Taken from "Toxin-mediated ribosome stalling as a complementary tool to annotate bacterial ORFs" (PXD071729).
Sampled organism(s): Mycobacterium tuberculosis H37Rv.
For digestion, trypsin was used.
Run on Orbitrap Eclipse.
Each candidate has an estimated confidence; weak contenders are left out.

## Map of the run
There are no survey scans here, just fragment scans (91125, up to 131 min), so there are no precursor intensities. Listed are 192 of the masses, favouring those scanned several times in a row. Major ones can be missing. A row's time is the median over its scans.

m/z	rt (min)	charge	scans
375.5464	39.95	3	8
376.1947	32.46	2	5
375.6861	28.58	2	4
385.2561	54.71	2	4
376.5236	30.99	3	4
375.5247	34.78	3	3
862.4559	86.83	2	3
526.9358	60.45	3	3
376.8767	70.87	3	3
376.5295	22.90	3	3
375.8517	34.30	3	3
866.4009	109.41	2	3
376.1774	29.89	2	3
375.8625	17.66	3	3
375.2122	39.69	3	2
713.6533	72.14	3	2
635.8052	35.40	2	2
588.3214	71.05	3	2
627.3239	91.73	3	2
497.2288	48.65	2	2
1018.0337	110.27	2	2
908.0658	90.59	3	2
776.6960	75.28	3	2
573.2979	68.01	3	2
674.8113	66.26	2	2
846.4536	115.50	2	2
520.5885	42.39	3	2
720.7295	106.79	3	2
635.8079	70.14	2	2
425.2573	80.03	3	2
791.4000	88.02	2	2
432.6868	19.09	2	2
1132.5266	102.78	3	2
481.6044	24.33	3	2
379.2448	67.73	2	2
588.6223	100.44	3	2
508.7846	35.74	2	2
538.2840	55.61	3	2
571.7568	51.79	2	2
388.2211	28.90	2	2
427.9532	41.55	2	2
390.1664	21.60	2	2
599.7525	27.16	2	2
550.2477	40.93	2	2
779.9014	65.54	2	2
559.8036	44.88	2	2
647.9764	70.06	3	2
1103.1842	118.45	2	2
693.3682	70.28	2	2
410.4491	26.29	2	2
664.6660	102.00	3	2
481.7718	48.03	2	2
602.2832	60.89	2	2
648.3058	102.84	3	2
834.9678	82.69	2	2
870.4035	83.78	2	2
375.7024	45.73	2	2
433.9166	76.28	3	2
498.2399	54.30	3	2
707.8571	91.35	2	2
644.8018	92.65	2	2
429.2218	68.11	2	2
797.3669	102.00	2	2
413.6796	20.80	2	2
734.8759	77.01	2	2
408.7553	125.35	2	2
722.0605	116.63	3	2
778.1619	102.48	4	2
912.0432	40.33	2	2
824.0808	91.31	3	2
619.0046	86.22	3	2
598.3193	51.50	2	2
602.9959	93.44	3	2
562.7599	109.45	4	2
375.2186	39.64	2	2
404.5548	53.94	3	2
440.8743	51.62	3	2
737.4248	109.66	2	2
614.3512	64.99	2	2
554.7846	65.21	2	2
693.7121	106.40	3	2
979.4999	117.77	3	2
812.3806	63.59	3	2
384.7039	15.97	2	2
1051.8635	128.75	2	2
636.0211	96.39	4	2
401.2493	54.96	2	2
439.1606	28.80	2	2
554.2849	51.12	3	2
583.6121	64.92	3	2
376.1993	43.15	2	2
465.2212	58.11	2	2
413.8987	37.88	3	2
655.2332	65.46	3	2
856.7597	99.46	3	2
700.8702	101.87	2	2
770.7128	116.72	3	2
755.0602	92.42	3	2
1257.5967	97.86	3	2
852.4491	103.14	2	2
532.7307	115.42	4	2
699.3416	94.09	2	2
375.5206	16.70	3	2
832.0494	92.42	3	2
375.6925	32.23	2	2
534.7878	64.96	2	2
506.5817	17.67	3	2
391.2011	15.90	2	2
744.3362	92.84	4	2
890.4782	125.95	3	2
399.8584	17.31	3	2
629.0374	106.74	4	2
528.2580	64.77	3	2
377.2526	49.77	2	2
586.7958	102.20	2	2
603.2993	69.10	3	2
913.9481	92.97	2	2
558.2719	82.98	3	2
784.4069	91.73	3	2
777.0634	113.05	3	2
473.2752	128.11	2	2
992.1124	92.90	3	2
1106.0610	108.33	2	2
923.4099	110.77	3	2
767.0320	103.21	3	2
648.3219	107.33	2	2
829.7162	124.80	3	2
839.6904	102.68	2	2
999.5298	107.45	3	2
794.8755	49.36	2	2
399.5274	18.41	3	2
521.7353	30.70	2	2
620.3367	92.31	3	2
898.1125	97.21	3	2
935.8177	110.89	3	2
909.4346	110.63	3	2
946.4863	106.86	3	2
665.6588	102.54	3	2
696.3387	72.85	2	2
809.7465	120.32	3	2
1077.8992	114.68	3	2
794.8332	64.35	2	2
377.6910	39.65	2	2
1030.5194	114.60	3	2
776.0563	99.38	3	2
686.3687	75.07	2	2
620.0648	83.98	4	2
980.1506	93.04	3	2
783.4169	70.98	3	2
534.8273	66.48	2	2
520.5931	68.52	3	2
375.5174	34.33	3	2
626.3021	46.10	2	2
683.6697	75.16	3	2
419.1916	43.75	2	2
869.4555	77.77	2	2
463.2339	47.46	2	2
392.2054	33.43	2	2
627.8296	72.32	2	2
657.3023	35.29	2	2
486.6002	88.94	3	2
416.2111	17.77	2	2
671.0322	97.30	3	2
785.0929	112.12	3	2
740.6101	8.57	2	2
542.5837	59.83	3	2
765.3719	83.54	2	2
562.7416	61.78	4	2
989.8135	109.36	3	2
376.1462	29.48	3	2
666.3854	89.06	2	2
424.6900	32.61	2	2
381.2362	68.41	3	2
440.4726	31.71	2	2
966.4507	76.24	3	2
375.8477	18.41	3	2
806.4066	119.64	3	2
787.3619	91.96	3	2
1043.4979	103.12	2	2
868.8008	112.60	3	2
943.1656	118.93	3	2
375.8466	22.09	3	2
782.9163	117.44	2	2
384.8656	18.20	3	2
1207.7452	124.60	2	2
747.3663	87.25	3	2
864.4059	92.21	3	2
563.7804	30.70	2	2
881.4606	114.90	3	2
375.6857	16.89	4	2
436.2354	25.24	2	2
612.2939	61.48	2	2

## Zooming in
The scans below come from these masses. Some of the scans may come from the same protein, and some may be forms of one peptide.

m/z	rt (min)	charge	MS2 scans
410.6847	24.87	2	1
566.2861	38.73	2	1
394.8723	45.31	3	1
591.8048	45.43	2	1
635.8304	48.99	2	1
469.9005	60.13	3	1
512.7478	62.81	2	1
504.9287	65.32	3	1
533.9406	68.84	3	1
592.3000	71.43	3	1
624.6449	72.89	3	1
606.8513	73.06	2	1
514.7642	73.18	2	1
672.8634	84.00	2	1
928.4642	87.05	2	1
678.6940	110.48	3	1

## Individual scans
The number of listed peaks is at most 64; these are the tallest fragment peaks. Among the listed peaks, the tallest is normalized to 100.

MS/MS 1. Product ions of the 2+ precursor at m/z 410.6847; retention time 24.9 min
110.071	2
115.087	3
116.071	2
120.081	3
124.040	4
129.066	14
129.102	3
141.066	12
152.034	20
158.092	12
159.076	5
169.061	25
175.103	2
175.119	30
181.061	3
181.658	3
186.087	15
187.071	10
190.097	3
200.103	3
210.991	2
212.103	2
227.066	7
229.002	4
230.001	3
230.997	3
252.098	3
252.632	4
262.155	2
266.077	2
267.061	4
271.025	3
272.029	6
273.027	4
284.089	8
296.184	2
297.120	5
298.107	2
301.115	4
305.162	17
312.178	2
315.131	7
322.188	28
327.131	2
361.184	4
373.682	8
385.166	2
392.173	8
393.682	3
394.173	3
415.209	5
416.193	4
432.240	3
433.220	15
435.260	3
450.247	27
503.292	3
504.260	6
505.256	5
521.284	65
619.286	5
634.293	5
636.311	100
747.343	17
Ion assignments: y1 +R at 175.119; y3 +GC[Carbamidomethyl] at 392.173; y4 +L at 505.256; y5 +E at 634.293; b2 +AD at 187.071; y1-NH3 at 158.092; b2-H2O at 169.061; b3-H2O at 298.107; a2 at 159.076
Call: ADELGC[Carbamidomethyl]R (95%)
From: Uncharacterized protein Rv1899c (Rv1899c, P9WK29) (or a close relative)
Further peaks fit a co-eluting peptide: GQDAQFR (2+), giving b2 at 186.087; b3 at 301.115; y2 at 322.188; y3 at 450.247; y4 at 521.284; y5 at 636.311

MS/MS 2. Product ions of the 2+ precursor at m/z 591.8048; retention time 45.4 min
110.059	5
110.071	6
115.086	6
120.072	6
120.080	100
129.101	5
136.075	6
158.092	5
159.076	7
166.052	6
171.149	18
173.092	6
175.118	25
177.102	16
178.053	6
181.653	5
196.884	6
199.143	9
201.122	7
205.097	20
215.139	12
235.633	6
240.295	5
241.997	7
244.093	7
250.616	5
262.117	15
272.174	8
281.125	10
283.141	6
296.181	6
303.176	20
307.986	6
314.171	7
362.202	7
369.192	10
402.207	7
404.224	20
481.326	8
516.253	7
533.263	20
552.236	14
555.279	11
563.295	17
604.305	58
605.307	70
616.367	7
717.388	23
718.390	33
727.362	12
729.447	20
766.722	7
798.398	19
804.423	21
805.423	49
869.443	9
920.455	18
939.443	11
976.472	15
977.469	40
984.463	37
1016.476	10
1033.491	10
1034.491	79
Ion assignments: y1 +R at 175.118; y4 +WHG at 555.279; y6 +TA at 727.362; y7 +A at 798.398; y8 +A at 869.443; y9 +D at 984.463; b2 +VV at 199.143; b3 +D at 314.171; y1-NH3 at 158.092; y10-H2O 2+ at 533.263; a2 at 171.149; immonium H at 110.071
Call: VVDAATAWHGR (99%)
From: Glucose 1-dehydrogenase (J8J21_17585, A0ABD4Q838)
Further peaks fit a co-eluting peptide: FGGDSLAETQR (2+), giving b2 at 205.097; b3 at 262.117; y2 at 303.176; y3 at 404.224; y5 at 604.305; y6 at 717.388; y7 at 804.423; y9 at 976.472; y10 at 1033.491

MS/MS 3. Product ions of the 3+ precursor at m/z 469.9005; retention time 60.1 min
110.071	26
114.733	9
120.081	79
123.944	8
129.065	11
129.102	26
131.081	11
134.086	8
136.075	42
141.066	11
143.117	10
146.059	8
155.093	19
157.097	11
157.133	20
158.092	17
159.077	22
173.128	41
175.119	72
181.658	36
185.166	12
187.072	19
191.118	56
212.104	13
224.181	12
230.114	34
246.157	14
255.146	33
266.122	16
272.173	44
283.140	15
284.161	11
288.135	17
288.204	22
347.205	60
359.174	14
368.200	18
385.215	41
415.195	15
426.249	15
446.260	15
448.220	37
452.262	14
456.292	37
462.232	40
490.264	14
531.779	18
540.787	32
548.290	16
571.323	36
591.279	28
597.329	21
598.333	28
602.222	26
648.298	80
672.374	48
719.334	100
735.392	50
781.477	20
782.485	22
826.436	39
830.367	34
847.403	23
Ion assignments: y1 +R at 175.119; y2 +A at 246.157; y3 +T at 347.205; y4 +D at 462.232; y5 +E at 591.279; y6 +G at 648.298; y7 +A at 719.334; b5 at 448.220; y1-NH3 at 158.092; y8-NH3 at 830.367; y8-H2O 2+ at 415.195; b3-H2O at 288.135; b4-H2O at 359.174; a2 at 191.118; internal-SAA-H2O at 212.104; internal-SAA at 230.114; immonium F at 120.081
Call: AFSAAIQAGEDTAR (99%)
From: Uncharacterized protein Rv1899c (Rv1899c, P9WK29) (or a close relative)

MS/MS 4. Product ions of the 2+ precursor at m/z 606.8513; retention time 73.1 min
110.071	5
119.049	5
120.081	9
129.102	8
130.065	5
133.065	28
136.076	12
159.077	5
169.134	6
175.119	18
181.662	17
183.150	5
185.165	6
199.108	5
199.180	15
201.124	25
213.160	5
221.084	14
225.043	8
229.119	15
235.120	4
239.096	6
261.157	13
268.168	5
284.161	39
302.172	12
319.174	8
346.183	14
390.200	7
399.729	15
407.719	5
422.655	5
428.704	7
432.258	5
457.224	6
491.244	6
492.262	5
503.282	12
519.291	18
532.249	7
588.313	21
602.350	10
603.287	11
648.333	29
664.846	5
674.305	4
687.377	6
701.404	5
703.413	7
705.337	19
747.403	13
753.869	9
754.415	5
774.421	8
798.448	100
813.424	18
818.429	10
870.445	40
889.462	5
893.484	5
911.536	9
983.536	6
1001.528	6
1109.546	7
Ion assignments: y1 +R at 175.119; y7 at 701.404; y8 +P at 798.448; y8 2+ at 399.729; y9 +L at 911.536; b3 +TSL at 302.172; b3-H2O at 284.161
Call: TSLLPTGPVTAR (90%)
From: DNA-3-methyladenine glycosylase II (Rv0142, P96819)
Further peaks fit a co-eluting peptide: DLIGPLAADGNR (2+), giving b2 at 229.119; y3 at 346.183; y5 at 532.249; y6 at 603.287; y8 at 813.424; y9 at 870.445; y10 at 983.536

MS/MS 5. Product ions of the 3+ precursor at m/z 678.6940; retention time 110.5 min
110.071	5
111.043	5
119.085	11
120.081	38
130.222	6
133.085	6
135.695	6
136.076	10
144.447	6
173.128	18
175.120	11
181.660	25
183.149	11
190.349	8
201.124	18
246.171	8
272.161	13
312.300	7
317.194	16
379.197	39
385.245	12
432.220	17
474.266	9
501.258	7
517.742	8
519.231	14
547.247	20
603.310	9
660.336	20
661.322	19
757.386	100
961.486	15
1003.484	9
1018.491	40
Ion assignments: y1 +R at 175.120; y3 +AA at 317.194; y4 +D at 432.220; y5 +D at 547.247; y6 +L at 660.336; y7 +P at 757.386; y7 2+ at 379.197; y9 +GF at 961.486; y10 +G at 1018.491; b2 +SL at 201.124; b3 +A at 272.161; b4 +L at 385.245; a2 at 173.128; immonium F at 120.081
Call: SLALVAFGTGVGGFPLDDAAR (99%)
From: Uncharacterized protein Rv1899c (Rv1899c, P9WK29) (or a close relative)

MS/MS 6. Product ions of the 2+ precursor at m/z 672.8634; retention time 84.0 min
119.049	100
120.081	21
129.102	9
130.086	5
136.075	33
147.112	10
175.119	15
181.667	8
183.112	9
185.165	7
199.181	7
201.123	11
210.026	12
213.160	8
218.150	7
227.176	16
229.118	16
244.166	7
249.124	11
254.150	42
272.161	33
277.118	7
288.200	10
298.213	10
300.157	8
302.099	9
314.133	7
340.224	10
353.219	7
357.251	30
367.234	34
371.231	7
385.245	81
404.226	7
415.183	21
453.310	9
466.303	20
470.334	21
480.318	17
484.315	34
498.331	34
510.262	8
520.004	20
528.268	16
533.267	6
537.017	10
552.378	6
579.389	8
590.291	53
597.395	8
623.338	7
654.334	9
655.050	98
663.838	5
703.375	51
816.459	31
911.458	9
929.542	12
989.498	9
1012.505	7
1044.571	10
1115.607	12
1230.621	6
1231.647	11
Ion assignments: y1 +R at 175.119; y3 +QT at 404.226; y4 +E at 533.267; y5 +G at 590.291; y6 +L at 703.375; y7 +L at 816.459; y8 +L at 929.542; y9 +D at 1044.571; y10 +A at 1115.607; b2 +ID at 229.118; b3 +A at 300.157; b4 +D at 415.183; b5 +L at 528.268; b5-H2O at 510.262; b6-H2O at 623.338; a2 at 201.123; a3 at 272.161; internal-DAD at 302.099
Call: IDADLLLGEQTR as its M+1 isotope (99%)
From: Uncharacterized protein Rv1366 (Rv1366, P9WLZ5)

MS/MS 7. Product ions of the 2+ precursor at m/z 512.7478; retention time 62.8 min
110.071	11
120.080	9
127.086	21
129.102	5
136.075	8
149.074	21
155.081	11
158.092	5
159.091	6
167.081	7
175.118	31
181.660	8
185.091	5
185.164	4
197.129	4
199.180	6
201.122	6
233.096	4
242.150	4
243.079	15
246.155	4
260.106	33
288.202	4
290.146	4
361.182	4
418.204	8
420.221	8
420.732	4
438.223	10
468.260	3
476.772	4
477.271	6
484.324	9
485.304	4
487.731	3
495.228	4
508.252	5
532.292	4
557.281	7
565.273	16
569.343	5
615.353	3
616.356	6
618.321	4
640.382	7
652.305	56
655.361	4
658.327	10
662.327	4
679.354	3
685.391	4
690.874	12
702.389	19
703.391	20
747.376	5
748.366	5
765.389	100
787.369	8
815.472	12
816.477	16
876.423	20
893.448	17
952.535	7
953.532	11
Ion assignments: y1 +R at 175.118; y2 +D at 290.146; y3 +Q at 418.204; y4 +F at 565.273; y5 +S at 652.305; y6 +L at 765.389; y7 +Q at 893.448; b2 +MQ at 260.106; y1-NH3 at 158.092; y6-H2O at 747.376; y6-NH3 at 748.366; y7-NH3 at 876.423; y7-H2O 2+ at 438.223; b2-NH3 at 243.079; internal-LS at 201.122; internal-QL at 242.150; immonium F at 120.080
Call: MQLSFQDR (99%)
From: Glucose 1-dehydrogenase (J8J21_17585, A0ABD4Q838)
Further peaks fit a co-eluting peptide: GPADLQHLSQAQLR (3+), giving b2 at 155.081; y2 at 288.202; y5 at 615.353; y6 at 702.389; y7 at 815.472; y8 at 952.535

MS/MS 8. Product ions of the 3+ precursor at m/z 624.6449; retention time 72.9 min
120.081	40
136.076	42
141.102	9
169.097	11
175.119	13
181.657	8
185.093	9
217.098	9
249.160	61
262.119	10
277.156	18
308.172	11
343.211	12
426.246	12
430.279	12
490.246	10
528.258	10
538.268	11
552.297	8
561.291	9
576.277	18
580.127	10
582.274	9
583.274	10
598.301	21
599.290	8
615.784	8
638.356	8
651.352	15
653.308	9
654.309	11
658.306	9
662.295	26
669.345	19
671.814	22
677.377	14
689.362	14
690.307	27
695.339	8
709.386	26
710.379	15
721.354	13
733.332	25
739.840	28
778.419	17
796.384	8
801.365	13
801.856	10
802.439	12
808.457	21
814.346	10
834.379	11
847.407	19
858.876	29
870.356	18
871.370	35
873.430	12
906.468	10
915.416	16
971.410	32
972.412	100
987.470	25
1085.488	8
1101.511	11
Ion assignments: y1 +R at 175.119; y3 +PA at 343.211; y4 +M[Oxidation] at 490.246; y6 +GD at 662.295; y7 +A at 733.332; y8 +T at 834.379; y11 2+ +VET at 582.274; b2 +AP at 169.097; b7 at 638.356; b8 +A at 709.386; b9 +V at 808.457; y4-CH4SO at 426.246; a2 at 141.102
Call: APIGLGEAVETTAGDM[Oxidation]PAR (99%)
From: Uncharacterized protein Rv1899c (Rv1899c, P9WK29) (or a close relative)

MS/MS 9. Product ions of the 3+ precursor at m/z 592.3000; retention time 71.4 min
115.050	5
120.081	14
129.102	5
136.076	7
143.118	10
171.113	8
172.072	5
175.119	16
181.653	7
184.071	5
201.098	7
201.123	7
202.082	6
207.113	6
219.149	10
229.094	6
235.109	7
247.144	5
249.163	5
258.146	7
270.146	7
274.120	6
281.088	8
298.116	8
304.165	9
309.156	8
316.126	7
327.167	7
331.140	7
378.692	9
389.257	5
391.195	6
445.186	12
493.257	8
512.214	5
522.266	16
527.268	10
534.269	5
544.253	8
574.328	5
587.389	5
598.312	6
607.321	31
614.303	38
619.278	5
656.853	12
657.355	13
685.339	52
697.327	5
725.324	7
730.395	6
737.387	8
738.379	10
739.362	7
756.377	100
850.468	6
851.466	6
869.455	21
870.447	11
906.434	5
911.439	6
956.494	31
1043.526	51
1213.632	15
Ion assignments: y1 +R at 175.119; y4 +NTH at 527.268; y5 +S at 614.303; y6 +A at 685.339; y7 +A at 756.377; y7 2+ at 378.692; y8 +I at 869.455; y9 +S at 956.494; y10 +S at 1043.526; y10 2+ at 522.266; y12 +GI at 1213.632; y12 2+ at 607.321; y13 2+ +V at 656.853; y14 2+ +F at 730.395; b2 +GG at 115.050; b3 +G at 172.072; b4 +G at 229.094; b5 +S at 316.126; b8 +FVG at 619.278; b11 +ISS at 906.434; y12-H2O 2+ at 598.312; b5-H2O at 298.116; b6-H2O at 445.186; b7-H2O at 544.253; a4 at 201.098; internal-GI-CO at 143.118; internal-GI at 171.113; internal-SN-H2O at 184.071; internal-IS at 201.123; internal-SN at 202.082; internal-SF-CO at 207.113; internal-FV-CO at 219.149; internal-SF at 235.109; internal-FV at 247.144; internal-GIS at 258.146; internal-FVG at 304.165; internal-GSFV at 391.195; immonium F at 120.081; y13 2+ isotope at 657.355
Call: GGGGSFVGISSIAASNTHR (99%)
From: Glucose 1-dehydrogenase (J8J21_17585, A0ABD4Q838)

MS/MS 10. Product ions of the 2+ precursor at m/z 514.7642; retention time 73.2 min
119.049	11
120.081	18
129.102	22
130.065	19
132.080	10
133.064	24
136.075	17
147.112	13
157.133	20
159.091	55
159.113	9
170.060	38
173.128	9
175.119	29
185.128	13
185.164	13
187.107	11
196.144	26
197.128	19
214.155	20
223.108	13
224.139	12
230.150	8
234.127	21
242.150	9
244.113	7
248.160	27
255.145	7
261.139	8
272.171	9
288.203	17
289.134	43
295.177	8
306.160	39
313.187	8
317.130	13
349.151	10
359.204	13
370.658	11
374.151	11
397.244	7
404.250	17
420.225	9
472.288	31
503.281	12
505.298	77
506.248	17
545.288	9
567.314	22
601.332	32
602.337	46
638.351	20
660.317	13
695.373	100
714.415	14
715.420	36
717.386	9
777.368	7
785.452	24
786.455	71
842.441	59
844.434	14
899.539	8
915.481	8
Ion assignments: y1 +K at 147.112; y2 +T at 248.160; y4 +GV at 404.250; y5 +Y at 567.314; y6 +A at 638.351; y7 +G at 695.373; y8 +F at 842.441; y1-H2O at 129.102; y2-H2O at 230.150; a2 at 306.160; parent-NH3 2+ at 506.248; internal-GAYG at 349.151; immonium F at 120.081; immonium Y at 136.075; immonium W at 159.091
Call: WFGAYGVTK (99%)
From: Glucose 1-dehydrogenase (J8J21_17585, A0ABD4Q838)
Further peaks fit a co-eluting peptide: QLALELSPR (2+), giving y1 at 175.119; b2 at 242.150; y2 at 272.171; b3 at 313.187; y3 at 359.204; y4 at 472.288; y5 at 601.332; y6 at 714.415; y7 at 785.452

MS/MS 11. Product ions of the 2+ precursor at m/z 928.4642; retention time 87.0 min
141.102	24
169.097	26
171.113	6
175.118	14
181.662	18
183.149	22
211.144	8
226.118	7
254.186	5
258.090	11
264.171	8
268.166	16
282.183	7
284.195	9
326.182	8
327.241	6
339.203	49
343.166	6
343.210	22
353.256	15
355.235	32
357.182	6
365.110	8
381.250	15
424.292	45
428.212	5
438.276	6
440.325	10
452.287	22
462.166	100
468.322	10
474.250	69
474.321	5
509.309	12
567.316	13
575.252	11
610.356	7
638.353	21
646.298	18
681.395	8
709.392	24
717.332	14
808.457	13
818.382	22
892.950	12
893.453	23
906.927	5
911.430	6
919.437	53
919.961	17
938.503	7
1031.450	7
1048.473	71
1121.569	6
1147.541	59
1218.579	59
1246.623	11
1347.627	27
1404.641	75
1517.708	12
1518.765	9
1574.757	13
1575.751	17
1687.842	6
Compared with scan 8, the neutral mass is about 16.00 Da lighter. The peaks in common include scan 8's b2, b7, b8, b9, y1 and y3. Shifted by that mass: scan 8's y4 to 474.250, y6 to 646.298, y7 to 717.332, y8 to 818.382.
Ion assignments: y1 +R at 175.118; y3 +PA at 343.210; y4 +M at 474.250; y6 +GD at 646.298; y7 +A at 717.332; y8 +T at 818.382; y9 +T at 919.437; y10 +E at 1048.473; y11 +V at 1147.541; y12 +A at 1218.579; y13 +E at 1347.627; y14 +G at 1404.641; y16 +GL at 1574.757; y17 +I at 1687.842; y18 2+ +P at 892.950; b2 +AP at 169.097; b3 +I at 282.183; b4 +G at 339.203; b5 +L at 452.287; b6 +G at 509.309; b7 +E at 638.353; b8 +A at 709.392; b9 +V at 808.457; y3-NH3 at 326.182; y10-NH3 at 1031.450; b3-H2O at 264.171; a2 at 141.102; a3 at 254.186; a5 at 424.292; a7 at 610.356; a8 at 681.395; parent-NH3 2+ at 919.961; internal-IG at 171.113; internal-PI-CO at 183.149; internal-PI at 211.144; internal-PIG at 268.166; internal-IGL at 284.195; internal-PIGL at 381.250; internal-PIGLGE at 567.316; y18 2+ isotope at 893.453; y16 isotope at 1575.751
Call: APIGLGEAVETTAGDMPAR (99%)
From: Uncharacterized protein Rv1899c (Rv1899c, P9WK29) (or a close relative)

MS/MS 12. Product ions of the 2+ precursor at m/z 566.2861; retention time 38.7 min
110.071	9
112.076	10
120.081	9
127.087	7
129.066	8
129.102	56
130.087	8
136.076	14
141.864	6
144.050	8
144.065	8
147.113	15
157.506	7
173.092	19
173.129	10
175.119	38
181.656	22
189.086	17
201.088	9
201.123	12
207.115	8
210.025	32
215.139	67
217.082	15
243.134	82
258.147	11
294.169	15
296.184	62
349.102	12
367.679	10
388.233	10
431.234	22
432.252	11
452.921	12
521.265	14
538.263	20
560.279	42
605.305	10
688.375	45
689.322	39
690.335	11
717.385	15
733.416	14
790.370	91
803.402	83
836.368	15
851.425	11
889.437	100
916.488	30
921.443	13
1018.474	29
Ion assignments: y1 +R at 175.119; y4 +ANA at 431.234; y5 +E at 560.279; y6 +E at 689.322; y7 +T at 790.370; y8 +V at 889.437; y9 +E at 1018.474; b2 +IE at 243.134; a2 at 215.139; internal-EA-CO at 173.092; internal-VT-CO at 173.129; internal-EA at 201.088; internal-VT at 201.123
Call: IEVTEEANAR (99%)
From: Probable monoxygenase (Rv1393c, P71662)

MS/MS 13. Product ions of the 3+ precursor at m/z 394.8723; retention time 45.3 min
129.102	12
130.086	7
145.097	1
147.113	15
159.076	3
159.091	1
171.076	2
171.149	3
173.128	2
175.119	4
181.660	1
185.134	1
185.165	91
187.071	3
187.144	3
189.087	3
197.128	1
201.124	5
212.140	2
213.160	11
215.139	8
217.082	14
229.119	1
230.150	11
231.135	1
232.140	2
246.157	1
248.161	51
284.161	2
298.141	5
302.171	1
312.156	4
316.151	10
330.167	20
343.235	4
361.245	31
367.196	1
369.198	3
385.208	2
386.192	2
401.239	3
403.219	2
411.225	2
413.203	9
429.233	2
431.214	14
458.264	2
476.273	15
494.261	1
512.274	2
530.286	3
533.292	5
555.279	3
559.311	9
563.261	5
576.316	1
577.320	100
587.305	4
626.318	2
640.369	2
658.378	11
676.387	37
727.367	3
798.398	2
Same neutral mass as scan 2, at another charge and at about the same time. Recurring here: scan 2's y1, y4, y6 and y7.
Ion assignments: y1 +R at 175.119; y2 +G at 232.140; y3 +H at 369.198; y4 +W at 555.279; y5 +A at 626.318; y6 +T at 727.367; y7 +A at 798.398; b4 at 385.208; b4-H2O at 367.196; a2 at 171.149; immonium W at 159.091
Call: VVDAATAWHGR (90%)
From: Glucose 1-dehydrogenase (J8J21_17585, A0ABD4Q838)
Further peaks fit a co-eluting peptide: LVTDLTK (2+), giving y1 at 147.113; b2 at 213.160; y2 at 248.161; y3 at 361.245; b4 at 429.233; y4 at 476.273; y5 at 577.320; y6 at 676.387

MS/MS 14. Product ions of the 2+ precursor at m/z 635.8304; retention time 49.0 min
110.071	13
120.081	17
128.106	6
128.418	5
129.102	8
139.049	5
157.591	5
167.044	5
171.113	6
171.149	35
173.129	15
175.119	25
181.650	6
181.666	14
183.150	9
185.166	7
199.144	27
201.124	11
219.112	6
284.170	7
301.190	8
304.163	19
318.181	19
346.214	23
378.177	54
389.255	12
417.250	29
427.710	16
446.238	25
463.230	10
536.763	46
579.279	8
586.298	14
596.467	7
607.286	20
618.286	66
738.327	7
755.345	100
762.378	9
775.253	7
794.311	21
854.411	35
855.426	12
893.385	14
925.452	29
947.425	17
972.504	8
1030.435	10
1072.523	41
Ion assignments: y1 +R at 175.119; y2 +E at 304.163; y4 +AA at 446.238; y6 +GD at 618.286; y7 +H at 755.345; y7 2+ at 378.177; y8 +V at 854.411; y8 2+ at 427.710; y9 +A at 925.452; y9 2+ at 463.230; y10 +F at 1072.523; y10 2+ at 536.763; y11 2+ +V at 586.298; b2 +VV at 199.144; b3 +F at 346.214; b4 +A at 417.250; a2 at 171.149; a4 at 389.255; internal-AV at 171.113; internal-FA at 219.112; internal-VFA at 318.181; immonium H at 110.071; immonium F at 120.081
Call: VVFAVHGDAAER (99%)
From: Uncharacterized protein Rv1899c (Rv1899c, P9WK29) (or a close relative)

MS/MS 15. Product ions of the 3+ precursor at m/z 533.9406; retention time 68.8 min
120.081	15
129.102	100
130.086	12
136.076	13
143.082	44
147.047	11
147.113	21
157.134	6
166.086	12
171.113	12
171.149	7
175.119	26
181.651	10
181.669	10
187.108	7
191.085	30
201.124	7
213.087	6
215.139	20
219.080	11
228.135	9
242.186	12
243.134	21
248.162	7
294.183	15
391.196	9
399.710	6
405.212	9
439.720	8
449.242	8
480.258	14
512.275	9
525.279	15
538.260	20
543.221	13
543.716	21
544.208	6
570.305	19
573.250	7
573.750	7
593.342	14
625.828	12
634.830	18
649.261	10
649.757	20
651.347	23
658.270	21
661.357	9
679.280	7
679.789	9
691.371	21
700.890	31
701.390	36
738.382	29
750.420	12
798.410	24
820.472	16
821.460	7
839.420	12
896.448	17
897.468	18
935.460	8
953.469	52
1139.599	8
Ion assignments: y1 +K at 147.113; y2 +T at 248.162; y6 at 661.357; y7 +H at 798.410; y7 2+ at 399.710; y8 +V at 897.468; y8 2+ at 449.242; y10 +LE at 1139.599; y10 2+ at 570.305; y11 2+ +E at 634.830; y12 2+ +I at 691.371; b2 +SM at 219.080; y1-H2O at 129.102; y1-NH3 at 130.086; y7-NH3 2+ at 391.196; y11-H2O 2+ at 625.828; a2 at 191.085
Call: SMIELEVHQADVTK (99%)
From: Uncharacterized protein Rv1899c (Rv1899c, P9WK29) (or a close relative)
Further peaks fit a co-eluting peptide: LGGTSLFTDR (2+), giving b2 at 171.113; y1 at 175.119; b3 at 228.135; y4 at 538.260; y5 at 651.347; y6 at 738.382; y7 at 839.420; y8 at 896.448; y9 at 953.469

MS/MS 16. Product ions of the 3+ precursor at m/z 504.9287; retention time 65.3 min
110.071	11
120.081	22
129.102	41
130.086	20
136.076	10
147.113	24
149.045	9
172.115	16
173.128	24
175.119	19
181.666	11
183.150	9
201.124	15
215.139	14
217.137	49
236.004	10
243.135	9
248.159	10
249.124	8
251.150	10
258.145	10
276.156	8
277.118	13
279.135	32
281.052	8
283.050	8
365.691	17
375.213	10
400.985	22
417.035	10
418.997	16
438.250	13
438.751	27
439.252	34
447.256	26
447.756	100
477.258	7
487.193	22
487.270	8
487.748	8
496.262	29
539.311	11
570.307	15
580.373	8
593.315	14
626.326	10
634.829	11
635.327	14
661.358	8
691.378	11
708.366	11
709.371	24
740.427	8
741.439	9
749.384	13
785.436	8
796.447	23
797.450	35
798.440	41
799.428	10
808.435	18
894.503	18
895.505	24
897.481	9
Compared with scan 15, the neutral mass is about 87.04 Da lighter. The peaks in common include scan 15's y1, y2, y6, y8, y10 2+, y11 2+ and y12 2+.
Ion assignments: y1 +K at 147.113; y2 +T at 248.159; y6 at 661.358; y8 +VH at 897.481; y10 2+ +LE at 570.307; y11 2+ +E at 634.829; y12 2+ +I at 691.378; y1-H2O at 129.102; y1-NH3 at 130.086; y5-H2O 2+ at 258.145; a2 at 217.137; immonium H at 110.071; y11 2+ isotope at 635.327
Call: MIELEVHQADVTK (99%)
From: Uncharacterized protein Rv1899c (Rv1899c, P9WK29) (or a close relative)

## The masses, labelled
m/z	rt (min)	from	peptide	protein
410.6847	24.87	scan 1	ADELGC[Carbamidomethyl]R	Rv1899c (or a close relative)
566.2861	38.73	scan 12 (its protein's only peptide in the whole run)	IEVTEEANAR	Probable monoxygenase (P71662) (rests on one peptide)
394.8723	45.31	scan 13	VVDAATAWHGR	Glucose 1-dehydrogenase (A0ABD4Q838)
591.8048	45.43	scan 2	VVDAATAWHGR	Glucose 1-dehydrogenase (A0ABD4Q838)
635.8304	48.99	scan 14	VVFAVHGDAAER	Rv1899c (or a close relative)
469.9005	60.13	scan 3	AFSAAIQAGEDTAR	Rv1899c (or a close relative)
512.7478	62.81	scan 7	MQLSFQDR	Glucose 1-dehydrogenase (A0ABD4Q838)
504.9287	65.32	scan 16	MIELEVHQADVTK	Rv1899c (or a close relative)
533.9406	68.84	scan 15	SMIELEVHQADVTK	Rv1899c (or a close relative)
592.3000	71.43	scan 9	GGGGSFVGISSIAASNTHR	Glucose 1-dehydrogenase (A0ABD4Q838)
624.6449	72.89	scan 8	APIGLGEAVETTAGDM[Oxidation]PAR	Rv1899c (or a close relative)
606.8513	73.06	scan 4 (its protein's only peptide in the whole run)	TSLLPTGPVTAR	DNA-3-methyladenine glycosylase II (P96819) (rests on one peptide)
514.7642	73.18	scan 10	WFGAYGVTK	Glucose 1-dehydrogenase (A0ABD4Q838)
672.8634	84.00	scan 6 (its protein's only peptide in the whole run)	IDADLLLGEQTR as its M+1 isotope	Rv1366 (rests on one peptide)
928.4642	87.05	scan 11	APIGLGEAVETTAGDMPAR	Rv1899c (or a close relative)
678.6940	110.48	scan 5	SLALVAFGTGVGGFPLDDAAR	Rv1899c (or a close relative)

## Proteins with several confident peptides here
- Scans 1, 3, 5, 8, 11, 14, 15 and 16: 7 peptides of Uncharacterized protein Rv1899c (Rv1899c, P9WK29). These scans cover residues 188-201, 241-259, 289-316 and 333-358 of its 359 residues. Each could also come from a close relative.
- Scans 2, 7, 9, 10 and 13: 4 peptides of Glucose 1-dehydrogenase (J8J21_17585, A0ABD4Q838). These scans cover residues 1-8, 75-85 and 135-162 of its 276 residues.